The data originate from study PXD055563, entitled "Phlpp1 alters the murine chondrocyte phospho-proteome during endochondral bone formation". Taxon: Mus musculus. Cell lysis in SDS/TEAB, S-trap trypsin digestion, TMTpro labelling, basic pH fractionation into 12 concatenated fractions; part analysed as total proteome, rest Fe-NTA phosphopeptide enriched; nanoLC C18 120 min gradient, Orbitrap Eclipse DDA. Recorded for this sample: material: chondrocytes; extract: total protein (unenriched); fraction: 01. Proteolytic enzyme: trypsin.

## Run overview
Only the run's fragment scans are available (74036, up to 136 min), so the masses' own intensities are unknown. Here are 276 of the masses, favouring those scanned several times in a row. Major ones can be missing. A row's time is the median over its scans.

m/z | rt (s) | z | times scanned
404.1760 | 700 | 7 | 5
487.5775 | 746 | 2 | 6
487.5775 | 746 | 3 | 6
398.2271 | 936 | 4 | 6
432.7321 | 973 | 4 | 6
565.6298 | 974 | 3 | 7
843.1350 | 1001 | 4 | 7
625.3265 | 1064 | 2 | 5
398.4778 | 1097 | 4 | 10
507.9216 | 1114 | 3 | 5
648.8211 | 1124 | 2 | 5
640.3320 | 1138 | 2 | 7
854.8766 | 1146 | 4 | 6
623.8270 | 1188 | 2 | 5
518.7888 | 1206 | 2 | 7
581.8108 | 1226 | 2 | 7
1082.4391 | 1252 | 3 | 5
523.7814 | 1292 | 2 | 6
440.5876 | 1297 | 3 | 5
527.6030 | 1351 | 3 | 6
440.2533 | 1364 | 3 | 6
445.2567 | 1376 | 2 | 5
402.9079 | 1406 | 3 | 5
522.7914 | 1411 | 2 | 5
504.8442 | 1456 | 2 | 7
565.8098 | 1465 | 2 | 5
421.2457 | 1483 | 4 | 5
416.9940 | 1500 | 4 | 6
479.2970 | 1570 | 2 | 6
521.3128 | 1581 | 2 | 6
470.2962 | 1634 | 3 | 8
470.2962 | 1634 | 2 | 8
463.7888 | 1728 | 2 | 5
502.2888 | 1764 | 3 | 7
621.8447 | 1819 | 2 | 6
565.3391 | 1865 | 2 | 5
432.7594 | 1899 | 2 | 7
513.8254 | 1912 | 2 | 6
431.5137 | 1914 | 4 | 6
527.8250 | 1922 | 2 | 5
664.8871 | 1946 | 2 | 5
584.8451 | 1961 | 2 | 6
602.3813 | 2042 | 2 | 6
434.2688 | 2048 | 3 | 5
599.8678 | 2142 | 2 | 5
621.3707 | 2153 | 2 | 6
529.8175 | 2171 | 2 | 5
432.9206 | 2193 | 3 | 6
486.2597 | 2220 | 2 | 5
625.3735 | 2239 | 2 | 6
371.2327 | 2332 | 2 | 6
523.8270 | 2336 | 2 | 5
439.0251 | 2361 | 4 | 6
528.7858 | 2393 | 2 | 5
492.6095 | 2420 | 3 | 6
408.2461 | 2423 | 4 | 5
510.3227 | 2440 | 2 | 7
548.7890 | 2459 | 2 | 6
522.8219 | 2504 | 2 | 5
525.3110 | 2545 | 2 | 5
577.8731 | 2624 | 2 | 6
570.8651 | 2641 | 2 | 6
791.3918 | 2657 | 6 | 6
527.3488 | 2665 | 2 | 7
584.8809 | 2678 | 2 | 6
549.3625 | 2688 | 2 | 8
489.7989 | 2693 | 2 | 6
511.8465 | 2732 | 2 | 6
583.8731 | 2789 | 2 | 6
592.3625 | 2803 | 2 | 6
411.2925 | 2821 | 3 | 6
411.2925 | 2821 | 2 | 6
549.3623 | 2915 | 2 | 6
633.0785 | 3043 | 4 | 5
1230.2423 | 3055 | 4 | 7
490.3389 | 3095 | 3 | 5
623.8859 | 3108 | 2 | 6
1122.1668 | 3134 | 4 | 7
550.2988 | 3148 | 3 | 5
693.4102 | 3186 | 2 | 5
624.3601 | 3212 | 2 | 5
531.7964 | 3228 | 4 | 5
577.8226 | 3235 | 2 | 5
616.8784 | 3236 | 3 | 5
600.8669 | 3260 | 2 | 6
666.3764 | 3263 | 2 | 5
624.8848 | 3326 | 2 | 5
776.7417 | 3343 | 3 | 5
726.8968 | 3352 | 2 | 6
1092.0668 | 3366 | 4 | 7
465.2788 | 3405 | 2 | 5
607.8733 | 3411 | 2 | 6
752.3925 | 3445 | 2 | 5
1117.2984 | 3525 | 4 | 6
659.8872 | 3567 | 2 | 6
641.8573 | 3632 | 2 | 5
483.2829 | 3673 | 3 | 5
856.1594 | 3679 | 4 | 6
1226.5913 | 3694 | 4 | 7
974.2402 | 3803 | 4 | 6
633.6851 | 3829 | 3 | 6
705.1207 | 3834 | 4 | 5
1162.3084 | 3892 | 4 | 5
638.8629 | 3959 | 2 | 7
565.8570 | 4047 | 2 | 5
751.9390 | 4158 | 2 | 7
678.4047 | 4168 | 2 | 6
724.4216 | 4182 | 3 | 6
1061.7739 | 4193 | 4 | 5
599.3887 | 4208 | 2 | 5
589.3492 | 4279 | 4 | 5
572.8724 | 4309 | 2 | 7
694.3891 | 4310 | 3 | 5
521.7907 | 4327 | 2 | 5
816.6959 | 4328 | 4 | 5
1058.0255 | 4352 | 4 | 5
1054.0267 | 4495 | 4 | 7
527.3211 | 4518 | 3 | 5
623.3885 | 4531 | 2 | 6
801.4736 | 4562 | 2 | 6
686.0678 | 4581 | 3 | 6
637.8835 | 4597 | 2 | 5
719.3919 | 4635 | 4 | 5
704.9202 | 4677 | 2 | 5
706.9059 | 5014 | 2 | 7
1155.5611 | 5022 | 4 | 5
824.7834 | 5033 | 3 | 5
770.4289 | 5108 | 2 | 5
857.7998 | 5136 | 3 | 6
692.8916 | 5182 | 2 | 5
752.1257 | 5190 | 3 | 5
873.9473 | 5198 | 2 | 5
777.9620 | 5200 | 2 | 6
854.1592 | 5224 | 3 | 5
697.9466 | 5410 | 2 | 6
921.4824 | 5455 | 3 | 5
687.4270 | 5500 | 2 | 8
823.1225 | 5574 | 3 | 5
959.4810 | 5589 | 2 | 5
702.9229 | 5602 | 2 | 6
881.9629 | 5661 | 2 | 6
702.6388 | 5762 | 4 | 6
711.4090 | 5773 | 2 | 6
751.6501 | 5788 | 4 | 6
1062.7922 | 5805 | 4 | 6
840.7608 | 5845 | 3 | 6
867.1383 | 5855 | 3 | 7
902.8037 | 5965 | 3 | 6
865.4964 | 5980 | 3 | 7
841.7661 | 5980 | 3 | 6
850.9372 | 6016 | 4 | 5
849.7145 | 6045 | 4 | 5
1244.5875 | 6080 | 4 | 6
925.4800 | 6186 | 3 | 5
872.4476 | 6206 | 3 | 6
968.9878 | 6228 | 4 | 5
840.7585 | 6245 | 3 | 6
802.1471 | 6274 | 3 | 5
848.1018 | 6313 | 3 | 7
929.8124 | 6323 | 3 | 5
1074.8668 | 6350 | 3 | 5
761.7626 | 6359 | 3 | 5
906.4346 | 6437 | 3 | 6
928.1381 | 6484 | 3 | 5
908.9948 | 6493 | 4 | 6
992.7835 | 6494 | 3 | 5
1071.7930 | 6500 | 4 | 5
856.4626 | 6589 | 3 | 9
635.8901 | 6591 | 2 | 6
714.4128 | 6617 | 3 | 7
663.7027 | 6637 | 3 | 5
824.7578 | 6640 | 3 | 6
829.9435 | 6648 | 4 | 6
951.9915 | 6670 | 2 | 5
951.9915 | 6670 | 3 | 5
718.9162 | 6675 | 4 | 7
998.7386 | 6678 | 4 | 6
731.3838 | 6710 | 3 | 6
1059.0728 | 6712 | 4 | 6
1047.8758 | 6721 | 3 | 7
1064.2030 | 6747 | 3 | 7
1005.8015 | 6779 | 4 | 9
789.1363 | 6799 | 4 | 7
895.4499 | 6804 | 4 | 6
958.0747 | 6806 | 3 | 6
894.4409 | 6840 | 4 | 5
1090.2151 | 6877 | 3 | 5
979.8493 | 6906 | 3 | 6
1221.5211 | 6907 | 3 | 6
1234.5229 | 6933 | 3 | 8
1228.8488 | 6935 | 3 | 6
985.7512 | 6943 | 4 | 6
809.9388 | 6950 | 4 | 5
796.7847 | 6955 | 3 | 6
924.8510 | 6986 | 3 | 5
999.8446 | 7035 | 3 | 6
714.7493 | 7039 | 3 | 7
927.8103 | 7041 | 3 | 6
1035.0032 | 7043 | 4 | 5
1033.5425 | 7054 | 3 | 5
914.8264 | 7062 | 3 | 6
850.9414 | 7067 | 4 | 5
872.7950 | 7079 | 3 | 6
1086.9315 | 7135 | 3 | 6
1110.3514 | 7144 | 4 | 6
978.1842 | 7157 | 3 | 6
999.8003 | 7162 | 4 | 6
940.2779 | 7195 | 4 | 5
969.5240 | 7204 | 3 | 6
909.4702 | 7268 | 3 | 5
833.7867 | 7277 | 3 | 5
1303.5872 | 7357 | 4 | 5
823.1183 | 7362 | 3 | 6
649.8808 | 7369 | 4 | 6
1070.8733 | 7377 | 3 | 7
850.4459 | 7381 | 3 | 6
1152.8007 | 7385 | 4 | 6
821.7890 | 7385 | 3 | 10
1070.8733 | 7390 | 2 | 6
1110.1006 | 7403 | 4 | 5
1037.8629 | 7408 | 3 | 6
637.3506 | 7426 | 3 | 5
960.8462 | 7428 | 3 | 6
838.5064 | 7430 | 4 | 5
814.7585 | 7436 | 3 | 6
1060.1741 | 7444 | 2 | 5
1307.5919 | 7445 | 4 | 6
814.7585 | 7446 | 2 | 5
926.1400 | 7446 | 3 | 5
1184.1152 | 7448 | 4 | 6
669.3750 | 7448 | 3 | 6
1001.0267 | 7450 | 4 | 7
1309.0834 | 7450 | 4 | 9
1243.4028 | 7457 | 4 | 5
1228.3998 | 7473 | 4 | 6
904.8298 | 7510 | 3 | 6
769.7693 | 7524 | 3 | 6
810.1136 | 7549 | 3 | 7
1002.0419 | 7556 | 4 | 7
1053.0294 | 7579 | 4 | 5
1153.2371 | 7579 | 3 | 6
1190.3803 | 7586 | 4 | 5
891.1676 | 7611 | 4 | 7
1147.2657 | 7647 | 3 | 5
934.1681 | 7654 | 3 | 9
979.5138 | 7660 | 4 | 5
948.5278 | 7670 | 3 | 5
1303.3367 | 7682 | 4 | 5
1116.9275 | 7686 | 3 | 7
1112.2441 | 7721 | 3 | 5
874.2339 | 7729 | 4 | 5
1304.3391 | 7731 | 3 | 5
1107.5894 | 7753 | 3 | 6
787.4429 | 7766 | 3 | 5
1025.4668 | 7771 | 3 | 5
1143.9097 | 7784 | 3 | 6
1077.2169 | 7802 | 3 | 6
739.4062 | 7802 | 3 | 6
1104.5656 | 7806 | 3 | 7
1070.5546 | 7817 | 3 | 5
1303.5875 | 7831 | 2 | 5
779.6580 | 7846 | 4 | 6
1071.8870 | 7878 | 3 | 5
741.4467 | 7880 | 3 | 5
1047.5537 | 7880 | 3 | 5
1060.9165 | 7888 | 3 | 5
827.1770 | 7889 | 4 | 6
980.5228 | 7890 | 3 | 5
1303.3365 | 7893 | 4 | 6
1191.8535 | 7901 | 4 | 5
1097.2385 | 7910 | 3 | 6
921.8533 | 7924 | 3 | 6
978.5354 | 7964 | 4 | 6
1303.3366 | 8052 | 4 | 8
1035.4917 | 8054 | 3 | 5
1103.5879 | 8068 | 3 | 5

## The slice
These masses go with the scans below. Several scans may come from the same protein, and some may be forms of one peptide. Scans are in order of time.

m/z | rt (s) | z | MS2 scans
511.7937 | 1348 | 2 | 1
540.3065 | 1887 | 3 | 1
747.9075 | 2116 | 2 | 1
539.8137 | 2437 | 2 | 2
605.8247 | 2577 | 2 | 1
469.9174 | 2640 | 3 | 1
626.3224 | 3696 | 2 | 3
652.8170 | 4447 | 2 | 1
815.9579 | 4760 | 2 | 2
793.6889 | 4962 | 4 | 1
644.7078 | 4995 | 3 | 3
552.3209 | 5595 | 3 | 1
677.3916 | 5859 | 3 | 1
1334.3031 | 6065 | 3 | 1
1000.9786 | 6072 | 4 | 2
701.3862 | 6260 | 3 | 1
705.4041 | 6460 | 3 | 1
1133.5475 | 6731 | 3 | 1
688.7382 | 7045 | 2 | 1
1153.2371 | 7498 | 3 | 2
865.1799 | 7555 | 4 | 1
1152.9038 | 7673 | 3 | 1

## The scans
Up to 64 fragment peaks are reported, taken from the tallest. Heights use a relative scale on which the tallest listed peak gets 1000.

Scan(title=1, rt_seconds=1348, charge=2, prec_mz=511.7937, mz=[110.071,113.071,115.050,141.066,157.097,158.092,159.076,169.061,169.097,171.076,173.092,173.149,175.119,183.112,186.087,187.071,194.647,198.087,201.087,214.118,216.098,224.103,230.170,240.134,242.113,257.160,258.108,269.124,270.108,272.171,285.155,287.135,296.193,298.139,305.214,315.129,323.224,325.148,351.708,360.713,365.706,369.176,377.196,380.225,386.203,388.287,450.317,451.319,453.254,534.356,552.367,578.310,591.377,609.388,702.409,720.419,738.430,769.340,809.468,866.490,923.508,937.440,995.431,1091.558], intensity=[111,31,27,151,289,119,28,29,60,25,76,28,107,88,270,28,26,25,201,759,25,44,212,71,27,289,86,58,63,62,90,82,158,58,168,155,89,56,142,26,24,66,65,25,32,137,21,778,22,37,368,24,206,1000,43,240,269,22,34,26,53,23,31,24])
Peaks accounted for:
y1 +K[+304.2071] 451.319
y2 +T 552.367
y3 +G 609.388
y4 +E 738.430
y5 +A 809.468
y6 +G 866.490
y7 +G 923.508
b2 +VG 157.097
b3 +G 214.118
b4 +A 285.155
y2-H2O 534.356
y3-H2O 591.377
y4-H2O 720.419
y4-H2O^2 360.713
y7-H2O^2 453.254
a4 257.160
GG internal 115.050
GT-H2O internal 141.066
GT internal 159.076
EG-H2O internal 169.061
AE-CO internal 173.092
GGA internal 186.087
EG internal 187.071
AE internal 201.087
GAE internal 258.108
GGAE internal 315.129
intact tag 305.214
Top candidate: VGGAEGTK[+304.2071] (prob. 0.99)
Protein: Endophilin-A2 (Sh3gl1, Q62419) (or a close relative)

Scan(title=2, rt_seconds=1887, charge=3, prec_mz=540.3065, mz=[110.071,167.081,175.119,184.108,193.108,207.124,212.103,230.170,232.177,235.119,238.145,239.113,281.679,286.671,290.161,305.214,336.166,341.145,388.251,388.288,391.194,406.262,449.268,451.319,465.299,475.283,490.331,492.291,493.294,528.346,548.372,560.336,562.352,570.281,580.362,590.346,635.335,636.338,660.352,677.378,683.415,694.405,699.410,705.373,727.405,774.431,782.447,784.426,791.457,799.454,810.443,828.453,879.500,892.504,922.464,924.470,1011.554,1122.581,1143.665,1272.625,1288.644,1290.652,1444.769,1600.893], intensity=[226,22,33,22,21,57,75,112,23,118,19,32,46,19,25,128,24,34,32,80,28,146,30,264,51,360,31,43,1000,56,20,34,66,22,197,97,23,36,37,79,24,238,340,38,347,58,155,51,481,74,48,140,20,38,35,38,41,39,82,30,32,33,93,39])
Peaks accounted for:
y1 +K[+304.2071] 451.319
y2 +E 580.362
y3 +N 694.405
y4 +P 791.457
y5 +T 892.504
b1 +[+304.2071]-T 406.262
b2 +S 493.294
b3 +P 590.346
b4 +H 727.405
b5 +T 828.453
y2-H2O^2 281.679
y3-NH3 677.378
y4-NH3 774.431
y6-H2O 1011.554
b2-H2O 475.283
b5-H2O 810.443
a2 465.299
a3 562.352
a4 699.410
PN-CO internal 184.108
PH-CO internal 207.124
PN internal 212.103
PH internal 235.119
HT internal 239.113
PHT internal 336.166
PNE internal 341.145
H immonium 110.071
intact tag 305.214
Top candidate: [+304.2071]-TSPHTPNEK[+304.2071] (prob. 0.99)
Protein: Prolyl 3-hydroxylase 1 (P3h1, Q3V1T4) (or a close relative)

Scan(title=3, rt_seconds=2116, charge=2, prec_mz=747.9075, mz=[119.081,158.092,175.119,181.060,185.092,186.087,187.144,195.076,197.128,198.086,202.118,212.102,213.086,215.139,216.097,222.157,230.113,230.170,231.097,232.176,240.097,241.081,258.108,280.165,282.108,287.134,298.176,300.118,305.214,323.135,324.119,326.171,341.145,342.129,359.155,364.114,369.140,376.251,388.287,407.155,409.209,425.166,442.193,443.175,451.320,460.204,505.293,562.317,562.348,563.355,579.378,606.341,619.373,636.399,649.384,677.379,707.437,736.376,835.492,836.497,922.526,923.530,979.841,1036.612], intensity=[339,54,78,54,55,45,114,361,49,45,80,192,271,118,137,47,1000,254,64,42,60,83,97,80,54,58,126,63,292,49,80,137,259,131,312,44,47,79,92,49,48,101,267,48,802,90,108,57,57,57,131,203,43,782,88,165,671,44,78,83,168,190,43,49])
Peaks accounted for:
y1 +K[+304.2071] 451.320
y2 +Q 579.378
y3 +G 636.399
y4 +A 707.437
y5 +Q 835.492
y6 +S 922.526
b2 +TQ 230.113
b3 +E 359.155
b4 +T 460.204
y2-NH3 562.348
y3-NH3 619.373
b2-H2O 212.102
b2-NH3 213.086
b3-H2O 341.145
b3-NH3 342.129
b4-H2O 442.193
b4-NH3 443.175
a2 202.118
GQ-CO internal 158.092
GQ internal 186.087
TL-CO internal 187.144
TL-H2O internal 197.128
SQ-H2O internal 198.086
TL internal 215.139
SQ internal 216.097
ET internal 231.097
QE-H2O internal 240.097
QE internal 258.108
SQA internal 287.134
intact tag 305.214
y5 13C 836.497
y6 13C 923.530
Top candidate: TQETLSQAGQK[+304.2071] (prob. 0.99)
Protein: Tumor protein D54 (Tpd52l2, Q9CYZ2)

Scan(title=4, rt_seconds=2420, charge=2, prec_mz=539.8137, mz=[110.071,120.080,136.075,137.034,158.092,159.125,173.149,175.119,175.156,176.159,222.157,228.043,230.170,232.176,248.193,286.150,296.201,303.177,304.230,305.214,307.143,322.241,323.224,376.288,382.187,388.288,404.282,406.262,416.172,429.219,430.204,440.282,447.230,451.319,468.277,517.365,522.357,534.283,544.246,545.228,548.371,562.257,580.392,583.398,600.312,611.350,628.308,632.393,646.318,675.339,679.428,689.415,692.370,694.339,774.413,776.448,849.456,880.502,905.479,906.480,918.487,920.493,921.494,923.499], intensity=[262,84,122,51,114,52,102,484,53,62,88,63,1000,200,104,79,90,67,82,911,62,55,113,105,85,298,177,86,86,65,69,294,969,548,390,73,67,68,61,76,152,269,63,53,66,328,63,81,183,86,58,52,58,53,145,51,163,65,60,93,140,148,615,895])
Peaks accounted for:
y1 +R 175.119
y2 +Q 303.177
y4 +GS 447.230
y5 +N[+0.9840] 562.257
y6 +L 675.339
b1 +[+304.2071]-V 404.282
b2 +L 517.365
b3 +N[+0.9840] 632.393
b4 +G 689.415
b5 +S 776.448
y1-NH3 158.092
y2-NH3 286.150
y4-H2O 429.219
y4-NH3 430.204
y5-H2O 544.246
y5-NH3 545.228
a1 376.288
intact tag 305.214
Top candidate: [+304.2071]-VLN[+0.9840]GSQR (prob. 0.99)
Protein: Prolyl 3-hydroxylase 1 (P3h1, Q3V1T4)

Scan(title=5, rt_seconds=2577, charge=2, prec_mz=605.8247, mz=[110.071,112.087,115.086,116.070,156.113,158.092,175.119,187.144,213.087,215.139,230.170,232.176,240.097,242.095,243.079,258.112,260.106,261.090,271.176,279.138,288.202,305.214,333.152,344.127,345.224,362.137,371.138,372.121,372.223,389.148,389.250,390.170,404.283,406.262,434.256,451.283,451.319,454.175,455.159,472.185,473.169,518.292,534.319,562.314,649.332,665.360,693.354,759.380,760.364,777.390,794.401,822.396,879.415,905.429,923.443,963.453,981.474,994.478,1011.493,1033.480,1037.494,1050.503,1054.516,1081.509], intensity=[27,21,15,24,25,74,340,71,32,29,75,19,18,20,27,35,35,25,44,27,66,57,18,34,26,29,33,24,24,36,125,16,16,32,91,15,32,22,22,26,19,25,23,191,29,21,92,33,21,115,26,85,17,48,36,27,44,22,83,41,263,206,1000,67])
Peaks accounted for:
y1 +R 175.119
y2 +I 288.202
y3 +T 389.250
y4 +E 518.292
y5 +M 649.332
y6 +Q 777.390
b1 +[+304.2071]-E 434.256
b2 +Q 562.314
b3 +M 693.354
b4 +E 822.396
b5 +T 923.443
y1-NH3 158.092
y2-NH3 271.176
y3-NH3 372.223
y6-H2O 759.380
y6-NH3 760.364
b5-H2O 905.429
a1 406.262
a2 534.319
a3 665.360
a4 794.401
MET-H2O internal 344.127
MET internal 362.137
QME-H2O internal 371.138
QME internal 389.148
R-NH3 immonium 112.087
intact tag 305.214
Top candidate: [+304.2071]-EQMETIR (prob. 0.99)
Protein: Probable ATP-dependent RNA helicase DDX41 (Ddx41, Q91VN6)

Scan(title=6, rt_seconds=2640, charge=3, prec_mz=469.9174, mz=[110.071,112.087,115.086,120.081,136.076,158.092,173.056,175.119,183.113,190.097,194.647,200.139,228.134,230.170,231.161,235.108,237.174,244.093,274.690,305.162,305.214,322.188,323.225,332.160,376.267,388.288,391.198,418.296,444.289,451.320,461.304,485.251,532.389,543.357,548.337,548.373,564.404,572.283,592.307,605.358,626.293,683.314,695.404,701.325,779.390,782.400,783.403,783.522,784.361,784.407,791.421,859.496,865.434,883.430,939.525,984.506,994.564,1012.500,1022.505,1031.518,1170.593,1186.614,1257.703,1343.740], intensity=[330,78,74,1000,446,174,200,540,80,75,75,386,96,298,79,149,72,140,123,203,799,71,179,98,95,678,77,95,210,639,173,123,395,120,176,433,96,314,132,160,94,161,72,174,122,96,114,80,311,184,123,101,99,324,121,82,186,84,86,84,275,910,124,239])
Peaks accounted for:
y1 +R 175.119
y2 +F 322.188
y3 +Y 485.251
y4 +S 572.283
y5 +E 701.325
b1^2 +[+304.2071]-R 231.161
y1-NH3 158.092
y2-NH3 305.162
y5-H2O 683.314
y6-CH4SO 784.361
y7-CH4SO 883.430
b2-NH3 543.357
b5-CH4SO 859.496
a2 532.389
R-NH3 immonium 112.087
F immonium 120.081
Y immonium 136.076
intact tag 305.214
Top candidate: [+304.2071]-RVM[+15.9949]ESYFR (prob. 0.99)
Protein: Prolyl 3-hydroxylase 1 (P3h1, Q3V1T4)

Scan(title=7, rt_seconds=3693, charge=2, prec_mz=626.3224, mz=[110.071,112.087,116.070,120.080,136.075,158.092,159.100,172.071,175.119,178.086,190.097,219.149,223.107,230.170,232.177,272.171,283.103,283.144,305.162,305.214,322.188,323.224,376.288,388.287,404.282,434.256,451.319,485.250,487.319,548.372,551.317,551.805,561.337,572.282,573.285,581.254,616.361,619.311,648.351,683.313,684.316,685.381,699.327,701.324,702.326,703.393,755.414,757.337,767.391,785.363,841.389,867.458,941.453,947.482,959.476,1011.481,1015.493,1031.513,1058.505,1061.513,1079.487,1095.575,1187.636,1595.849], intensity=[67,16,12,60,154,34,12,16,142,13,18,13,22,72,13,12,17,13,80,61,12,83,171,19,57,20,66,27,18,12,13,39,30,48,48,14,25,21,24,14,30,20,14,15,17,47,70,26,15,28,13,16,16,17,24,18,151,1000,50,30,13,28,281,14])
Against scan 6, this peptide measures about 156.10 Da lighter. Recurring here: scan 6's y1, y2, y3, y4 and y5.
Peaks accounted for:
y1 +R 175.119
y2 +F 322.188
y3 +Y 485.250
y4 +S 572.282
y5 +E 701.324
b1 +[+304.2071]-V 404.282
b2 +M[+15.9949] 551.317
b4 +ES 767.391
y1-NH3 158.092
y2-NH3 305.162
y5-H2O 683.313
b2-CH4SO 487.319
b3-CH4SO 616.361
b4-CH4SO 703.393
a1 376.288
R-NH3 immonium 112.087
F immonium 120.080
Y immonium 136.075
intact tag 305.214
Top candidate: [+304.2071]-VM[+15.9949]ESYFR (prob. 0.99)
Protein: Prolyl 3-hydroxylase 1 (P3h1, Q3V1T4)

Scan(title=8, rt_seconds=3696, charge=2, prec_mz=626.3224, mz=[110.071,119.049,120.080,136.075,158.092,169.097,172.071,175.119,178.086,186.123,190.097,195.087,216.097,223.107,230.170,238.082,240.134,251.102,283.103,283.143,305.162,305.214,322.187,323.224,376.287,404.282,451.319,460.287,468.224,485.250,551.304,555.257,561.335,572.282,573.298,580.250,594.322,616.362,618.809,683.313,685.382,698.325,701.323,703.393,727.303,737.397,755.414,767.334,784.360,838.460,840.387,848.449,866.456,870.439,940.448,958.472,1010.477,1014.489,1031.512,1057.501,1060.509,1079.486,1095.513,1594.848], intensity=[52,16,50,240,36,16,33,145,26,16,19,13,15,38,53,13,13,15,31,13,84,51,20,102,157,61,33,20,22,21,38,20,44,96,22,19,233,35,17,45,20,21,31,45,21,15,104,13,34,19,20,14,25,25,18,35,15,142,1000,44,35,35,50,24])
Same precursor as scan 7 and at about the same time. Recurring here: scan 7's b1, y1, y2, y3, y4 and y5.
Peaks accounted for:
y1 +R 175.119
y2 +F 322.187
y3 +Y 485.250
y4 +S 572.282
y5 +E 701.323
b1 +[+304.2071]-V 404.282
y1-NH3 158.092
y2-NH3 305.162
y3-NH3 468.224
y4-NH3 555.257
y5-H2O 683.313
y6-CH4SO 784.360
b3-CH4SO 616.362
b4-CH4SO 703.393
b5-CH4SO 866.456
a1 376.287
parent-CH4SO^2 594.322
F immonium 120.080
Y immonium 136.075
intact tag 305.214
Top candidate: [+304.2071]-VM[+15.9949]ESYFR (prob. 0.99)
Protein: Prolyl 3-hydroxylase 1 (P3h1, Q3V1T4)

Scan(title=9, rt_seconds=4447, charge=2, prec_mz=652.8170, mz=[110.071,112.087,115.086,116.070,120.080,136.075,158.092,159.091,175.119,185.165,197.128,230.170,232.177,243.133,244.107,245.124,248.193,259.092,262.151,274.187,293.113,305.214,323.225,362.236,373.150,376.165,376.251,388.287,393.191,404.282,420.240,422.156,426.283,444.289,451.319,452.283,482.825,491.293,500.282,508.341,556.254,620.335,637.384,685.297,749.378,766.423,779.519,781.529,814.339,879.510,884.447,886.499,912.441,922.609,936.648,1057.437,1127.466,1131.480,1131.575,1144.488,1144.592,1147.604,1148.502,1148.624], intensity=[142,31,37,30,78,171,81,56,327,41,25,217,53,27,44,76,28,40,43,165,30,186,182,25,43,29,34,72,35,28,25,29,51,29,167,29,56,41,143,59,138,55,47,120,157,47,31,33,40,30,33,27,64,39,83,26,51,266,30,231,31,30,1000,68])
Peaks accounted for:
y1 +R 175.119
y2 +S 262.151
y3 +M 393.191
y4 +Y 556.254
y5 +E 685.297
y6 +E 814.339
b1 +[+304.2071]-W 491.293
b2 +E 620.335
b3 +E 749.378
b4 +Y 912.441
y1-NH3 158.092
y2-NH3 245.124
y3-NH3 376.165
a4 884.447
EEY internal 422.156
R-NH3 immonium 112.087
Y immonium 136.075
W immonium 159.091
intact tag 305.214
Top candidate: [+304.2071]-WEEYMSR (prob. 0.99)
Protein: RNA helicase aquarius (Aqr, Q8CFQ3)

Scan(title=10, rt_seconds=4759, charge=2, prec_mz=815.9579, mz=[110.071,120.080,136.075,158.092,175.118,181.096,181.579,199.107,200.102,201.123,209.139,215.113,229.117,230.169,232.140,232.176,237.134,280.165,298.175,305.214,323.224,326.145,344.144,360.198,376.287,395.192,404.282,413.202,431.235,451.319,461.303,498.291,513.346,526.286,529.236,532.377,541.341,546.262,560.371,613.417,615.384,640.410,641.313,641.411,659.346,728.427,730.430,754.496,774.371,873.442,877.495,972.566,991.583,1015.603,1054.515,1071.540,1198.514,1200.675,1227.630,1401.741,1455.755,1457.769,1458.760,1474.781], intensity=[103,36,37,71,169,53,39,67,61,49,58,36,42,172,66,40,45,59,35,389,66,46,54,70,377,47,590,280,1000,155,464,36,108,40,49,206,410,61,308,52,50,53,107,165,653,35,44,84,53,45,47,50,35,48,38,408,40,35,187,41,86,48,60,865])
Peaks accounted for:
y1 +R 175.118
y2 +G 232.140
y3 +Q 360.198
y4 +A 431.235
y5 +D 546.262
y6 +L 659.346
y7 +D 774.371
y8 +V 873.442
y10 +PT 1071.540
y12 +GV 1227.630
b1 +[+304.2071]-V 404.282
b2 +G 461.303
b3 +V 560.371
b7 972.566
b9 +LD 1200.675
y1-NH3 158.092
y2-NH3 215.113
y5-NH3 529.236
y10-NH3 1054.515
a1 376.287
a3 532.377
PT-H2O internal 181.096
PT internal 199.107
AQ internal 200.102
TV internal 201.123
DL internal 229.117
VPT-H2O internal 280.165
VPT internal 298.175
DLD internal 344.144
PTVD internal 413.202
PTVDL internal 526.286
PTVDLD internal 641.313
intact tag 305.214
Top candidate: [+304.2071]-VGVPTVDLDAQGR (prob. 0.99)
Protein: RNA helicase aquarius (Aqr, Q8CFQ3)

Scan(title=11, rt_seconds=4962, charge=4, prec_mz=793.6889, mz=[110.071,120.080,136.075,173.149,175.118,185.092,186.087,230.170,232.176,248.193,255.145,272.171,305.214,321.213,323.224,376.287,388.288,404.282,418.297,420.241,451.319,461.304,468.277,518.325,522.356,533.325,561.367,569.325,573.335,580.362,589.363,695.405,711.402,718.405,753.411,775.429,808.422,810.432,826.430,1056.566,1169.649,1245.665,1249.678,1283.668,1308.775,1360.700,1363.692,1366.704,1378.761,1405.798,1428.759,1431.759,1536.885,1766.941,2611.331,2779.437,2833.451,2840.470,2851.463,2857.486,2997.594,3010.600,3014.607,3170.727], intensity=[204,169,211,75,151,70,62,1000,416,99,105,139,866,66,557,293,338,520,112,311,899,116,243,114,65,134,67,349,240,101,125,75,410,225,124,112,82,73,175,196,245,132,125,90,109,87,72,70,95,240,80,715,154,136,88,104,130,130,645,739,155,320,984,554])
Peaks accounted for:
y1 +K[+304.2071] 451.319
y2 +E 580.362
y3 +M 711.402
y4 +D 826.430
y6 +FK[+304.2071] 1405.798
b1 +[+304.2071]-V 404.282
b2 +G 461.304
b3 +G 518.325
b4 +A 589.363
b5 +E 718.405
b6 +G 775.429
b8 +TK[+304.2071] 1308.775
b10 +LD 1536.885
b12 +DD 1766.941
y4-H2O 808.422
y14-NH3^2 1283.668
a1 376.287
a4 561.367
GGA internal 186.087
DFK[+304.2071] internal 695.405
DDFK[+304.2071] internal 810.432
F immonium 120.080
intact tag 305.214
Top candidate: [+304.2071]-VGGAEGTK[+304.2071]LDDDFK[+304.2071]DMEK[+304.2071] (prob. 0.99)
Protein: Endophilin-A2 (Sh3gl1, Q62419)

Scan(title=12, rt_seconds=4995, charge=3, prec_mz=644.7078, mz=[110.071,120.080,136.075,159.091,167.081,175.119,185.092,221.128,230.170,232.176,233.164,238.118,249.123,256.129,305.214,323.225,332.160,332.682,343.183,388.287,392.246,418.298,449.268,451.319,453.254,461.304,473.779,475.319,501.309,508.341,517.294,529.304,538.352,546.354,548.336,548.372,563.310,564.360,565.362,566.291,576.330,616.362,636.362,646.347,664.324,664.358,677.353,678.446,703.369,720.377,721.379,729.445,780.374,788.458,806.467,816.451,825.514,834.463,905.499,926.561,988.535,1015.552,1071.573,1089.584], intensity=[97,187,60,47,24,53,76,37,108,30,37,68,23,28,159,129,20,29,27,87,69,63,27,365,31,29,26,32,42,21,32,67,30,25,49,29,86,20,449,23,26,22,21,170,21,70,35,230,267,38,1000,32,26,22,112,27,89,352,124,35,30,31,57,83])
Peaks accounted for:
y1 +K[+304.2071] 451.319
y2 +N 565.362
y3 +I 678.446
y4 +F 825.514
y5 +T 926.561
b1 +[+304.2071]-S 392.246
b2 +G 449.268
b3 +N 563.310
b4 +T 664.358
b5 +G 721.379
b6 +I 834.463
b7 +A 905.499
y2-NH3 548.336
b4-H2O 646.347
b5-H2O 703.369
b6-H2O 816.451
b8-H2O 988.535
b9-H2O 1089.584
a4 636.362
a6 806.467
TF-CO internal 221.128
TF internal 249.123
F immonium 120.080
intact tag 305.214
Top candidate: [+304.2071]-SGNTGIATTFINK[+304.2071] (prob. 0.99)
Protein: Probable ATP-dependent RNA helicase DDX41 (Ddx41, Q91VN6)

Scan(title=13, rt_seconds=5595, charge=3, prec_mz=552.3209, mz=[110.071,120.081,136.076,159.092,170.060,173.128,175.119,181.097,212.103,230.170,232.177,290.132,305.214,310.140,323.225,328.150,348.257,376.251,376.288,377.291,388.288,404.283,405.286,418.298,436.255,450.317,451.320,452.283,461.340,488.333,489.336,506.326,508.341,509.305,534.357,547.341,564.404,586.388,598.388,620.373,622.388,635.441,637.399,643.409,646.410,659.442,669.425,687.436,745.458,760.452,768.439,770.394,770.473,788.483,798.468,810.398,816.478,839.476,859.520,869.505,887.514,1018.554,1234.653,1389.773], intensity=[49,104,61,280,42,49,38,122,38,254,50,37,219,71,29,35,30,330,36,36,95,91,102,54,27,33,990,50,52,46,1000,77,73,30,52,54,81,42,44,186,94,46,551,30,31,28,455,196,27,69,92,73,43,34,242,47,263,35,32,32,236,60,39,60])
Peaks accounted for:
y1 +K[+304.2071] 451.320
y2 +W 637.399
y3 +M 768.439
y4 +A 839.476
b1 +[+304.2071]-A 376.251
b2 +L 489.336
b3 +P 586.388
b4 +T 687.436
b5 +E 816.478
b6 +A 887.514
b7 +M 1018.554
y2-NH3 620.373
b4-H2O 669.425
b5-H2O 798.468
b6-H2O 869.505
a1 348.257
a2 461.340
a4 659.442
a5 788.483
a6 859.520
PTE-H2O internal 310.140
PTE internal 328.150
W immonium 159.092
intact tag 305.214
Top candidate: [+304.2071]-ALPTEAMWK[+304.2071] (prob. 0.99)
Protein: U3 small nucleolar RNA-associated protein 6 homolog (Utp6, Q8VCY6)

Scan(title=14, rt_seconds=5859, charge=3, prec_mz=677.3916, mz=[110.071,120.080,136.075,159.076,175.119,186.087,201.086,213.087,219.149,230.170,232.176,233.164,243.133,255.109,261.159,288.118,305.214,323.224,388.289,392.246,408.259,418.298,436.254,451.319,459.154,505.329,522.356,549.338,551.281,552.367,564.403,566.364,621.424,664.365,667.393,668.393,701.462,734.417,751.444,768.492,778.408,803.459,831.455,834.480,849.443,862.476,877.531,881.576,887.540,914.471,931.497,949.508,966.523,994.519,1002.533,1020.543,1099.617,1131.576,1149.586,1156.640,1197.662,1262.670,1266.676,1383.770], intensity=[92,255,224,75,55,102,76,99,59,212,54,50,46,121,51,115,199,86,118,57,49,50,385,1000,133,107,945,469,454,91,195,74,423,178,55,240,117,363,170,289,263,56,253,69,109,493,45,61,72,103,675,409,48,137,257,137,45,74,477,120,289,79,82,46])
Peaks accounted for:
y1 +K[+304.2071] 451.319
y2 +A 522.356
y3 +V 621.424
y4 +F 768.492
y5 +L 881.576
b1 +[+304.2071]-M 436.254
b2 +L 549.338
b4 +QG 734.417
b5 +Q 862.476
b6 +S 949.508
b7 +A 1020.543
b8 +E 1149.586
b9 +L 1262.670
y2-NH3 505.329
b6-H2O 931.497
b7-H2O 1002.533
b8-H2O 1131.576
a1 408.259
a5 834.480
SA internal 159.076
QG internal 186.087
AE internal 201.086
LF-CO internal 233.164
EL internal 243.133
LF internal 261.159
SAE internal 288.118
F immonium 120.080
intact tag 305.214
Top candidate: [+304.2071]-MLQGQSAELFVAK[+304.2071] (prob. 0.99)
Protein: U3 small nucleolar RNA-associated protein 6 homolog (Utp6, Q8VCY6)

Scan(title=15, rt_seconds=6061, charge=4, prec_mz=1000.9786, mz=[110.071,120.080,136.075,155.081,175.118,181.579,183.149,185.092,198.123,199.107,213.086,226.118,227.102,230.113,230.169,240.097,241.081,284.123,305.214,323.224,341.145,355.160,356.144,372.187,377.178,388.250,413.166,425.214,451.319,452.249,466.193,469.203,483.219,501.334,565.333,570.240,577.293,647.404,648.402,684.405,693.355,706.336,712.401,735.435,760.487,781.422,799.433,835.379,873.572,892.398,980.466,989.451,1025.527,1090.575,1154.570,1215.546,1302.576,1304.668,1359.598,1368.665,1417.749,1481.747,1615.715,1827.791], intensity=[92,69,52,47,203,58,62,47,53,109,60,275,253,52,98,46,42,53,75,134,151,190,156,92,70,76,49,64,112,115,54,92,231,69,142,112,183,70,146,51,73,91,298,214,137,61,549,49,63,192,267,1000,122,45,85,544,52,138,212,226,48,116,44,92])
Peaks accounted for:
y1 +R 175.118
y3 +SD 377.178
y5 +SL 577.293
y6 +E 706.336
y7 +E 835.379
y8 +G 892.398
y9 +P 989.451
y11 +PE 1215.546
y12 +S 1302.576
y13 +G 1359.598
y15 +QQ 1615.715
y17 +PD 1827.791
b1 +[+304.2071]-M[+15.9949] 452.249
b2 +L 565.333
b3 +F 712.401
b4 +S 799.433
b6 +PE 1025.527
b7 +E 1154.570
b9 +VD 1368.665
b10 +L 1481.747
b2-CH4SO 501.334
b3-CH4SO 648.402
b4-CH4SO 735.435
b4-H2O 781.422
b7-CH4SO 1090.575
b9-CH4SO 1304.668
b10-CH4SO 1417.749
a3 684.405
PG internal 155.081
SP internal 185.092
PQ-CO internal 198.123
PE-CO internal 199.107
PD internal 213.086
PQ internal 226.118
PE internal 227.102
EPG internal 284.123
PDQ internal 341.145
PQE internal 355.160
PEE internal 356.144
EPGE internal 413.166
PDQQ internal 469.203
PQEQ internal 483.219
PEEVD internal 570.240
PQEQPL internal 693.355
F immonium 120.080
intact tag 305.214
Top candidate: [+304.2071]-M[+15.9949]LFSPEEVDLPQEQPLPDQQGSPEPGEESLSDR (prob. 0.99)
Protein: Prolyl 3-hydroxylase 1 (P3h1, Q3V1T4)

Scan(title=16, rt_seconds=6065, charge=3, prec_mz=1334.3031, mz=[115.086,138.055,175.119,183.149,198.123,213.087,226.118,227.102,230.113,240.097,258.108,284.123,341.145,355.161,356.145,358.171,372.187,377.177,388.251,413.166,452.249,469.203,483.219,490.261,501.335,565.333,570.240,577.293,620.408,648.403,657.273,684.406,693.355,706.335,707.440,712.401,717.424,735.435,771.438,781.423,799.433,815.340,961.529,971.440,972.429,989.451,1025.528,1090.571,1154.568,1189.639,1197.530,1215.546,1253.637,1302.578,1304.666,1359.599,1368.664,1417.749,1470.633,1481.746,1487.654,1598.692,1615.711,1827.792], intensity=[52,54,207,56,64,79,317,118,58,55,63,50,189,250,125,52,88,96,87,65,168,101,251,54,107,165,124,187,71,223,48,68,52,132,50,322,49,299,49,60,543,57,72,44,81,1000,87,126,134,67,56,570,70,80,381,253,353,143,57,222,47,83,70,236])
The same neutral mass as scan 15, at another charge and at about the same time. Recurring here: scan 15's y5, y6, y9, y11, y12, y13, y15 and y17.
Peaks accounted for:
y1 +R 175.119
y3 +SD 377.177
y4 +L 490.261
y5 +S 577.293
y6 +E 706.335
y9 +PGE 989.451
y11 +PE 1215.546
y12 +S 1302.578
y13 +G 1359.599
y14 +Q 1487.654
y15 +Q 1615.711
y17 +PD 1827.792
b1 +[+304.2071]-M[+15.9949] 452.249
b2 +L 565.333
b3 +F 712.401
b4 +S 799.433
b6 +PE 1025.528
b7 +E 1154.568
b8 +V 1253.637
b9 +D 1368.664
b10 +L 1481.746
y9-H2O 971.440
y9-NH3 972.429
y11-H2O 1197.530
y14-NH3 1470.633
y15-NH3 1598.692
b2-CH4SO 501.335
b3-CH4SO 648.403
b4-CH4SO 735.435
b4-H2O 781.423
b6-CH4SO 961.529
b7-CH4SO 1090.571
b8-CH4SO 1189.639
b9-CH4SO 1304.666
b10-CH4SO 1417.749
a3 684.406
a4 771.438
PQ-CO internal 198.123
PD internal 213.087
PQ internal 226.118
PE internal 227.102
QE-CO internal 230.113
QE-H2O internal 240.097
QE internal 258.108
EPG internal 284.123
PDQ internal 341.145
PQE internal 355.161
PEE internal 356.145
EPGE internal 413.166
PDQQ internal 469.203
PQEQ internal 483.219
PEEVD internal 570.240
PQEQPL internal 693.355
Top candidate: [+304.2071]-M[+15.9949]LFSPEEVDLPQEQPLPDQQGSPEPGEESLSDR (prob. 0.99)
Protein: Prolyl 3-hydroxylase 1 (P3h1, Q3V1T4)

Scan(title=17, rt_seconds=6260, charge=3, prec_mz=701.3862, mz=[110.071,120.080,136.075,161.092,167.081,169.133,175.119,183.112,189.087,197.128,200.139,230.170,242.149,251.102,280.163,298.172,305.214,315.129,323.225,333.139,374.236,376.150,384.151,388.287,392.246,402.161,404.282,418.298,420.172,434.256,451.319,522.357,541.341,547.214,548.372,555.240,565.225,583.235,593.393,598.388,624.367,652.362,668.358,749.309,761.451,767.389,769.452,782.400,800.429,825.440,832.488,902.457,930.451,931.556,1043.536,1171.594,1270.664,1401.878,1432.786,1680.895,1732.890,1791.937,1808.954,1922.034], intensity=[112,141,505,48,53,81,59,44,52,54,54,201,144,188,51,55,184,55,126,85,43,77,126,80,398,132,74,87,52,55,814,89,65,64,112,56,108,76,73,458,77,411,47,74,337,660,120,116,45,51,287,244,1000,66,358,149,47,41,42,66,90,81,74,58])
Peaks accounted for:
y1 +K[+304.2071] 451.319
y2 +F 598.388
y3 +Y 761.451
y4 +A 832.488
y5 +V 931.556
b1 +[+304.2071]-S 392.246
b3 +PY 652.362
b4 +N[+0.9840] 767.389
b5 +Y 930.451
b6 +L 1043.536
b7 +Q 1171.594
b8 +V 1270.664
a3 624.367
a5 902.457
LQ internal 242.149
PYN[+0.9840] internal 376.150
YN[+0.9840]YL internal 555.240
F immonium 120.080
Y immonium 136.075
intact tag 305.214
Top candidate: [+304.2071]-SPYN[+0.9840]YLQVAYFK[+304.2071] (prob. 0.99)
Protein: Prolyl 3-hydroxylase 1 (P3h1, Q3V1T4)

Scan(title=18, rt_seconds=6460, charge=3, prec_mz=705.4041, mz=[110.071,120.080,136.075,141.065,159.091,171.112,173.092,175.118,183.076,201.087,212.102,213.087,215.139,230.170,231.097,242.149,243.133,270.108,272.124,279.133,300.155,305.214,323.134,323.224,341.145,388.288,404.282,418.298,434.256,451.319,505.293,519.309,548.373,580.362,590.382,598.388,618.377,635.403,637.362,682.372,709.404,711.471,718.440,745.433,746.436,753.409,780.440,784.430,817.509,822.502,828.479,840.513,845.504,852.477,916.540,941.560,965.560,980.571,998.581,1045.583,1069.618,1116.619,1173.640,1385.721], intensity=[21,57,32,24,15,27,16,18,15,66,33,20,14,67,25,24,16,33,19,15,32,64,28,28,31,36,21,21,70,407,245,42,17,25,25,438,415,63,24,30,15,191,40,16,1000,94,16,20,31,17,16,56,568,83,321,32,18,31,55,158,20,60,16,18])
Peaks accounted for:
y1 +K[+304.2071] 451.319
y2 +F 598.388
y3 +L 711.471
y4 +E 840.513
y5 +T 941.560
y6 +G 998.581
y7 +A 1069.618
b1 +[+304.2071]-E 434.256
b2 +A 505.293
b3 +L 618.377
b4 +Q 746.436
b5 +V 845.504
b6 +A 916.540
b7 +E 1045.583
b8 +A 1116.619
b9 +G 1173.640
y4-H2O 822.502
y6-H2O 980.571
b5-NH3 828.479
b11-H2O 1385.721
a3 590.382
a4 718.440
a5 817.509
VA internal 171.112
AE-CO internal 173.092
AE-H2O internal 183.076
AE internal 201.087
TE-H2O internal 213.087
EL-CO internal 215.139
TE internal 231.097
LQ internal 242.149
EL internal 243.133
AEA internal 272.124
VAE internal 300.155
F immonium 120.080
intact tag 305.214
Top candidate: [+304.2071]-EALQVAEAGTELFK[+304.2071] (prob. 0.99)
Protein: U3 small nucleolar RNA-associated protein 6 homolog (Utp6, Q8VCY6)
Looks chimeric with: [+304.2071]-DVYAVLQLEAEEK[+304.2071]/3 at m/z 705.73, with b2 519.309, y2 580.362, b3 682.372, y3 709.404, b4 753.409, y4 780.440, b5 852.477, b6 965.560

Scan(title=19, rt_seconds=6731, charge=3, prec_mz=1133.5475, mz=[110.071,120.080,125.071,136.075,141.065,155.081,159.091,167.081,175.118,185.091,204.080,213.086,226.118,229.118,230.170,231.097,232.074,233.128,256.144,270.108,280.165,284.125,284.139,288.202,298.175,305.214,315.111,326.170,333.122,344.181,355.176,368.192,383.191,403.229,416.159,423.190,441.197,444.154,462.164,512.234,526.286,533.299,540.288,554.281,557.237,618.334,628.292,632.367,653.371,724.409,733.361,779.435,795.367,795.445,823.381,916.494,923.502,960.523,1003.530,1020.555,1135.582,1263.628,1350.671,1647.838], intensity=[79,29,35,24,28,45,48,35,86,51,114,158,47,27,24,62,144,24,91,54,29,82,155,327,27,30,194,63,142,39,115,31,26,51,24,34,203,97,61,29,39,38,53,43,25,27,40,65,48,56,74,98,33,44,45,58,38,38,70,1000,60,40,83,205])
Peaks accounted for:
y1 +R 175.118
y2 +L 288.202
y3 +D 403.229
y4 +H 540.288
y5 +L 653.371
y6 +A 724.409
y7 +A 795.445
y9 +GA 923.502
y10 +P 1020.555
y11 +D 1135.582
y13 +SQ 1350.671
y16 +PSL 1647.838
b2 +C[+57.0215]A 232.074
b3 +T 333.122
b4 +E 462.164
y10-NH3 1003.530
b3-H2O 315.111
b4-H2O 444.154
b5-H2O 557.237
a2 204.080
GP internal 155.081
PS-H2O internal 167.081
PS internal 185.091
PD internal 213.086
PGA internal 226.118
DL internal 229.118
TE internal 231.097
PW-CO internal 256.144
GPD internal 270.108
PSL-H2O internal 280.165
APD internal 284.125
PW internal 284.139
PSL internal 298.175
PDL internal 326.170
TEL internal 344.181
PWA internal 355.176
PGAAA internal 368.192
DLGP internal 383.191
PDLD internal 441.197
PDLDL internal 554.281
PSLSQD internal 628.292
H immonium 110.071
W immonium 159.091
Top candidate: C[+57.0215]ATELPWAPDLDLGPDPSLSQDPGAAALHDLR (prob. 0.99)
Protein: Prolyl 3-hydroxylase 1 (P3h1, Q3V1T4)

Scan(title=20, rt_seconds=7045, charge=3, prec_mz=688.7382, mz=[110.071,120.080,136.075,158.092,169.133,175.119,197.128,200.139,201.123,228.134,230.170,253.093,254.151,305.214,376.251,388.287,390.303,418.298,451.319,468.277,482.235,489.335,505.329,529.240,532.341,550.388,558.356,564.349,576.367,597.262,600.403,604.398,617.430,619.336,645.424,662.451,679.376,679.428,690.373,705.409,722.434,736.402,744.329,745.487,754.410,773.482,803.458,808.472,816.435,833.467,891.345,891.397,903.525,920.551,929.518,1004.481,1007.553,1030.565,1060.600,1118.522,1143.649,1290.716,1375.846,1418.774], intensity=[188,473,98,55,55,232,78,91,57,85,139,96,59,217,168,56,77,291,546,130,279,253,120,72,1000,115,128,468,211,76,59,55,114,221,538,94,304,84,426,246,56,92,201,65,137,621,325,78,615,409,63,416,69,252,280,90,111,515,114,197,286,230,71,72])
Peaks accounted for:
y1 +R 175.119
y4 +YLL 564.349
y5 +D 679.376
y6 +H 816.435
y7 +L 929.518
y8 +T 1030.565
y9 +L 1143.649
y10 +F 1290.716
y11 +Q 1418.774
b1 +[+304.2071]-L 418.298
b2 +N 532.341
b3 +L 645.424
b4 +Q 773.482
b5 +F 920.551
y1-NH3 158.092
b5-NH3 903.525
a1 390.303
a3 617.430
a4 745.487
NL-CO internal 200.139
NL internal 228.134
HD internal 253.093
LHDY internal 529.240
H immonium 110.071
F immonium 120.080
Y immonium 136.075
intact tag 305.214
Top candidate: [+304.2071]-LNLQFLTLHDYLLR as its M+1 isotope (prob. 0.99)
Protein: RNA helicase aquarius (Aqr, Q8CFQ3)

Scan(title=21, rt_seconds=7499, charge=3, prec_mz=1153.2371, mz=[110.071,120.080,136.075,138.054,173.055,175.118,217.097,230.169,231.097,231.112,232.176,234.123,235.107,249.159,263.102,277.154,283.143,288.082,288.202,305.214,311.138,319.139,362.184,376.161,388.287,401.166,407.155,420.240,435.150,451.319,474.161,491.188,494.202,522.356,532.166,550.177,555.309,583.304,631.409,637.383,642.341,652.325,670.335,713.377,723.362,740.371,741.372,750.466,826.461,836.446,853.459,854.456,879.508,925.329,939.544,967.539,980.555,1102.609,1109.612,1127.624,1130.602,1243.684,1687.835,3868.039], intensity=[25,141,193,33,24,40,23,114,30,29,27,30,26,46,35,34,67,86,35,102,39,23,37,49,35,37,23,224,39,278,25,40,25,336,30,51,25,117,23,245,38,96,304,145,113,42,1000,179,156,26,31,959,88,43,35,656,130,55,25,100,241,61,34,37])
Peaks accounted for:
y1 +K[+304.2071] 451.319
y2 +A 522.356
y3 +D 637.383
y4 +L 750.466
y5 +E 879.508
y6 +T 980.555
y7 +F 1127.624
b1 +[+304.2071]-D 420.240
b2 +Y 583.304
b3 +S 670.335
b4 +A 741.372
b5 +I 854.456
b6 +L 967.539
b7 +Y 1130.602
b8 +L 1243.684
y7-H2O 1109.612
b3-H2O 652.325
b4-H2O 723.362
b5-H2O 836.446
a2 555.309
a3 642.341
a4 713.377
a5 826.461
a6 939.544
a7 1102.609
N[+0.9840]G internal 173.055
TE internal 231.097
DF-CO internal 235.107
LY-CO internal 249.159
DF internal 263.102
LY internal 277.154
FY-CO internal 283.143
N[+0.9840]GD internal 288.082
FY internal 311.138
GNF internal 319.139
GGNF internal 376.161
LN[+0.9840]GD internal 401.166
N[+0.9840]GDF internal 435.150
F immonium 120.080
Y immonium 136.075
intact tag 305.214
Top candidate: [+304.2071]-DYSAILYLN[+0.9840]GDFDGGNFYFTELDAK[+304.2071] (prob. 0.70); else [+304.2071]-DYSAILYLNGDFDGGN[+0.9840]FYFTELDAK[+304.2071] (prob. 0.20)
Protein: Prolyl 3-hydroxylase 1 (P3h1, Q3V1T4)

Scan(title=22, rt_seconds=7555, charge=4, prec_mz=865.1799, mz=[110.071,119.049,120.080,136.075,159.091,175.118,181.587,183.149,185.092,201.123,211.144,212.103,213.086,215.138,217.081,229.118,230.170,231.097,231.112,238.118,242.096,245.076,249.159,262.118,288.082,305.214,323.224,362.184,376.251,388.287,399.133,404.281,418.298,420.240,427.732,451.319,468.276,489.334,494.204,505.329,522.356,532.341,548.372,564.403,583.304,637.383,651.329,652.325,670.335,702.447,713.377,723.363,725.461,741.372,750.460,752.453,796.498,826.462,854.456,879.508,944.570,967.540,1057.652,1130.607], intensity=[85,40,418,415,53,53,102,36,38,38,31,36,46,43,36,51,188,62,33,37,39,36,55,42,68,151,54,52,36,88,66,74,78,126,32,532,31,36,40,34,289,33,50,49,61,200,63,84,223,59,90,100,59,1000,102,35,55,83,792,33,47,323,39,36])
Peaks accounted for:
y1 +K[+304.2071] 451.319
y2 +A 522.356
y3 +D 637.383
y4 +L 750.460
y5 +E 879.508
b1 +[+304.2071]-D 420.240
b2 +Y 583.304
b3 +S 670.335
b4 +A 741.372
b5 +I 854.456
b6 +L 967.540
b7 +Y 1130.607
y2-NH3 505.329
b3-H2O 652.325
b4-H2O 723.363
a4 713.377
a5 826.462
LN[+0.9840]-CO internal 201.123
TE-H2O internal 213.086
LN[+0.9840] internal 229.118
TE internal 231.097
NF internal 262.118
N[+0.9840]GD internal 288.082
F immonium 120.080
Y immonium 136.075
intact tag 305.214
Top candidate: [+304.2071]-DYSAILYLN[+0.9840]GDFDGGNFYFTELDAK[+304.2071] (prob. 0.75); else [+304.2071]-DYSAILYLNGDFDGGN[+0.9840]FYFTELDAK[+304.2071] (prob. 0.10)
Protein: Prolyl 3-hydroxylase 1 (P3h1, Q3V1T4)

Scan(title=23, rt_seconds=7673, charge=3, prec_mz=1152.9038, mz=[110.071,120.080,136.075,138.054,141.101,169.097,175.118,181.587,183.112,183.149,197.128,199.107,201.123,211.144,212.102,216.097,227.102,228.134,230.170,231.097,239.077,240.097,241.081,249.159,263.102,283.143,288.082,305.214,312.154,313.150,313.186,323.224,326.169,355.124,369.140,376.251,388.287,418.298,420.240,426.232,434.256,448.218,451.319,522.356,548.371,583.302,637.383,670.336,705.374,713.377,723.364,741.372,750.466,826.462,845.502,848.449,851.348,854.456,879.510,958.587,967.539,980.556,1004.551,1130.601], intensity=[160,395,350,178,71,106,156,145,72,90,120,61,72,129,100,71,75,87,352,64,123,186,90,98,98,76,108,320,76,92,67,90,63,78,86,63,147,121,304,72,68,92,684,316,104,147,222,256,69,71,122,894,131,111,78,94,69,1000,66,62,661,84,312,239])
Peaks accounted for:
y1 +K[+304.2071] 451.319
y2 +A 522.356
y3 +D 637.383
y4 +L 750.466
y5 +E 879.510
y6 +T 980.556
b1 +[+304.2071]-D 420.240
b2 +Y 583.302
b3 +S 670.336
b4 +A 741.372
b5 +I 854.456
b6 +L 967.539
b7 +Y 1130.601
b4-H2O 723.364
a4 713.377
a5 826.462
LN internal 228.134
TE internal 231.097
DF internal 263.102
YLNG internal 448.218
F immonium 120.080
Y immonium 136.075
intact tag 305.214
Top candidate: [+304.2071]-DYSAILYLNGDFDGGNFYFTELDAK[+304.2071] (prob. 0.99)
Protein: Prolyl 3-hydroxylase 1 (P3h1, Q3V1T4)

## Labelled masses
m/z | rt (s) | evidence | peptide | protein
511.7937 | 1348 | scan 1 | VGGAEGTK[+304.2071] | Sh3gl1 (or a close relative)
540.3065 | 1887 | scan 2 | [+304.2071]-TSPHTPNEK[+304.2071] | P3h1 (or a close relative)
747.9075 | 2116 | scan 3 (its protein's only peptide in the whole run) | TQETLSQAGQK[+304.2071] | Tpd52l2 (rests on one peptide)
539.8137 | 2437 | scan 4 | [+304.2071]-VLN[+0.9840]GSQR | P3h1
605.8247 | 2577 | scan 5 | [+304.2071]-EQMETIR | Ddx41
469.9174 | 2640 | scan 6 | [+304.2071]-RVM[+15.9949]ESYFR | P3h1
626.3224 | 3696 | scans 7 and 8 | [+304.2071]-VM[+15.9949]ESYFR | P3h1
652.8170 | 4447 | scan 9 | [+304.2071]-WEEYMSR | Aqr
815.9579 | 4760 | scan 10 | [+304.2071]-VGVPTVDLDAQGR | Aqr
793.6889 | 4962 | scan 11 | [+304.2071]-VGGAEGTK[+304.2071]LDDDFK[+304.2071]DMEK[+304.2071] | Sh3gl1
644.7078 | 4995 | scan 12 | [+304.2071]-SGNTGIATTFINK[+304.2071] | Ddx41
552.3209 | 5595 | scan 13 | [+304.2071]-ALPTEAMWK[+304.2071] | Utp6
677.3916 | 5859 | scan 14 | [+304.2071]-MLQGQSAELFVAK[+304.2071] | Utp6
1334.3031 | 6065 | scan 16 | [+304.2071]-M[+15.9949]LFSPEEVDLPQEQPLPDQQGSPEPGEESLSDR | P3h1
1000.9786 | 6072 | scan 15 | [+304.2071]-M[+15.9949]LFSPEEVDLPQEQPLPDQQGSPEPGEESLSDR | P3h1
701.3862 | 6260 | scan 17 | [+304.2071]-SPYN[+0.9840]YLQVAYFK[+304.2071] | P3h1
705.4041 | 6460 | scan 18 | [+304.2071]-EALQVAEAGTELFK[+304.2071] | Utp6
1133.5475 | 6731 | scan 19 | C[+57.0215]ATELPWAPDLDLGPDPSLSQDPGAAALHDLR | P3h1
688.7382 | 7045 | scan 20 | [+304.2071]-LNLQFLTLHDYLLR as its M+1 isotope | Aqr
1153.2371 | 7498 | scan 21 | [+304.2071]-DYSAILYLN[+0.9840]GDFDGGNFYFTELDAK[+304.2071] (uncertain) | P3h1
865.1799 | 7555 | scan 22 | [+304.2071]-DYSAILYLN[+0.9840]GDFDGGNFYFTELDAK[+304.2071] (uncertain) | P3h1
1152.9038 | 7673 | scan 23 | [+304.2071]-DYSAILYLNGDFDGGNFYFTELDAK[+304.2071] | P3h1

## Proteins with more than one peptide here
- Scans 1 and 11: 2 peptides of Endophilin-A2 (Sh3gl1, Q62419). These scans cover residues 21-38 of its 368 residues. 1 of the peptides could also come from a close relative.
- Scans 2, 4, 6, 7, 8, 15, 16, 17, 19, 21, 22 and 23: 8 peptides of Prolyl 3-hydroxylase 1 (P3h1, Q3V1T4). These scans cover residues 80-111, 147-158, 468-474, 507-515, 550-557, 614-638 and 699-731 of its 739 residues. 1 of the peptides could also come from a close relative.
- Scans 5 and 12: 2 peptides of Probable ATP-dependent RNA helicase DDX41 (Ddx41, Q91VN6). These scans cover residues 305-311 and 526-538 of its 622 residues.
- Scans 9, 10 and 20: 3 peptides of RNA helicase aquarius (Aqr, Q8CFQ3). These scans cover residues 455-468, 944-950 and 1130-1142 of its 1481 residues.
- Scans 13, 14 and 18: 3 peptides of U3 small nucleolar RNA-associated protein 6 homolog (Utp6, Q8VCY6). These scans cover residues 320-328, 388-401 and 577-589 of its 597 residues.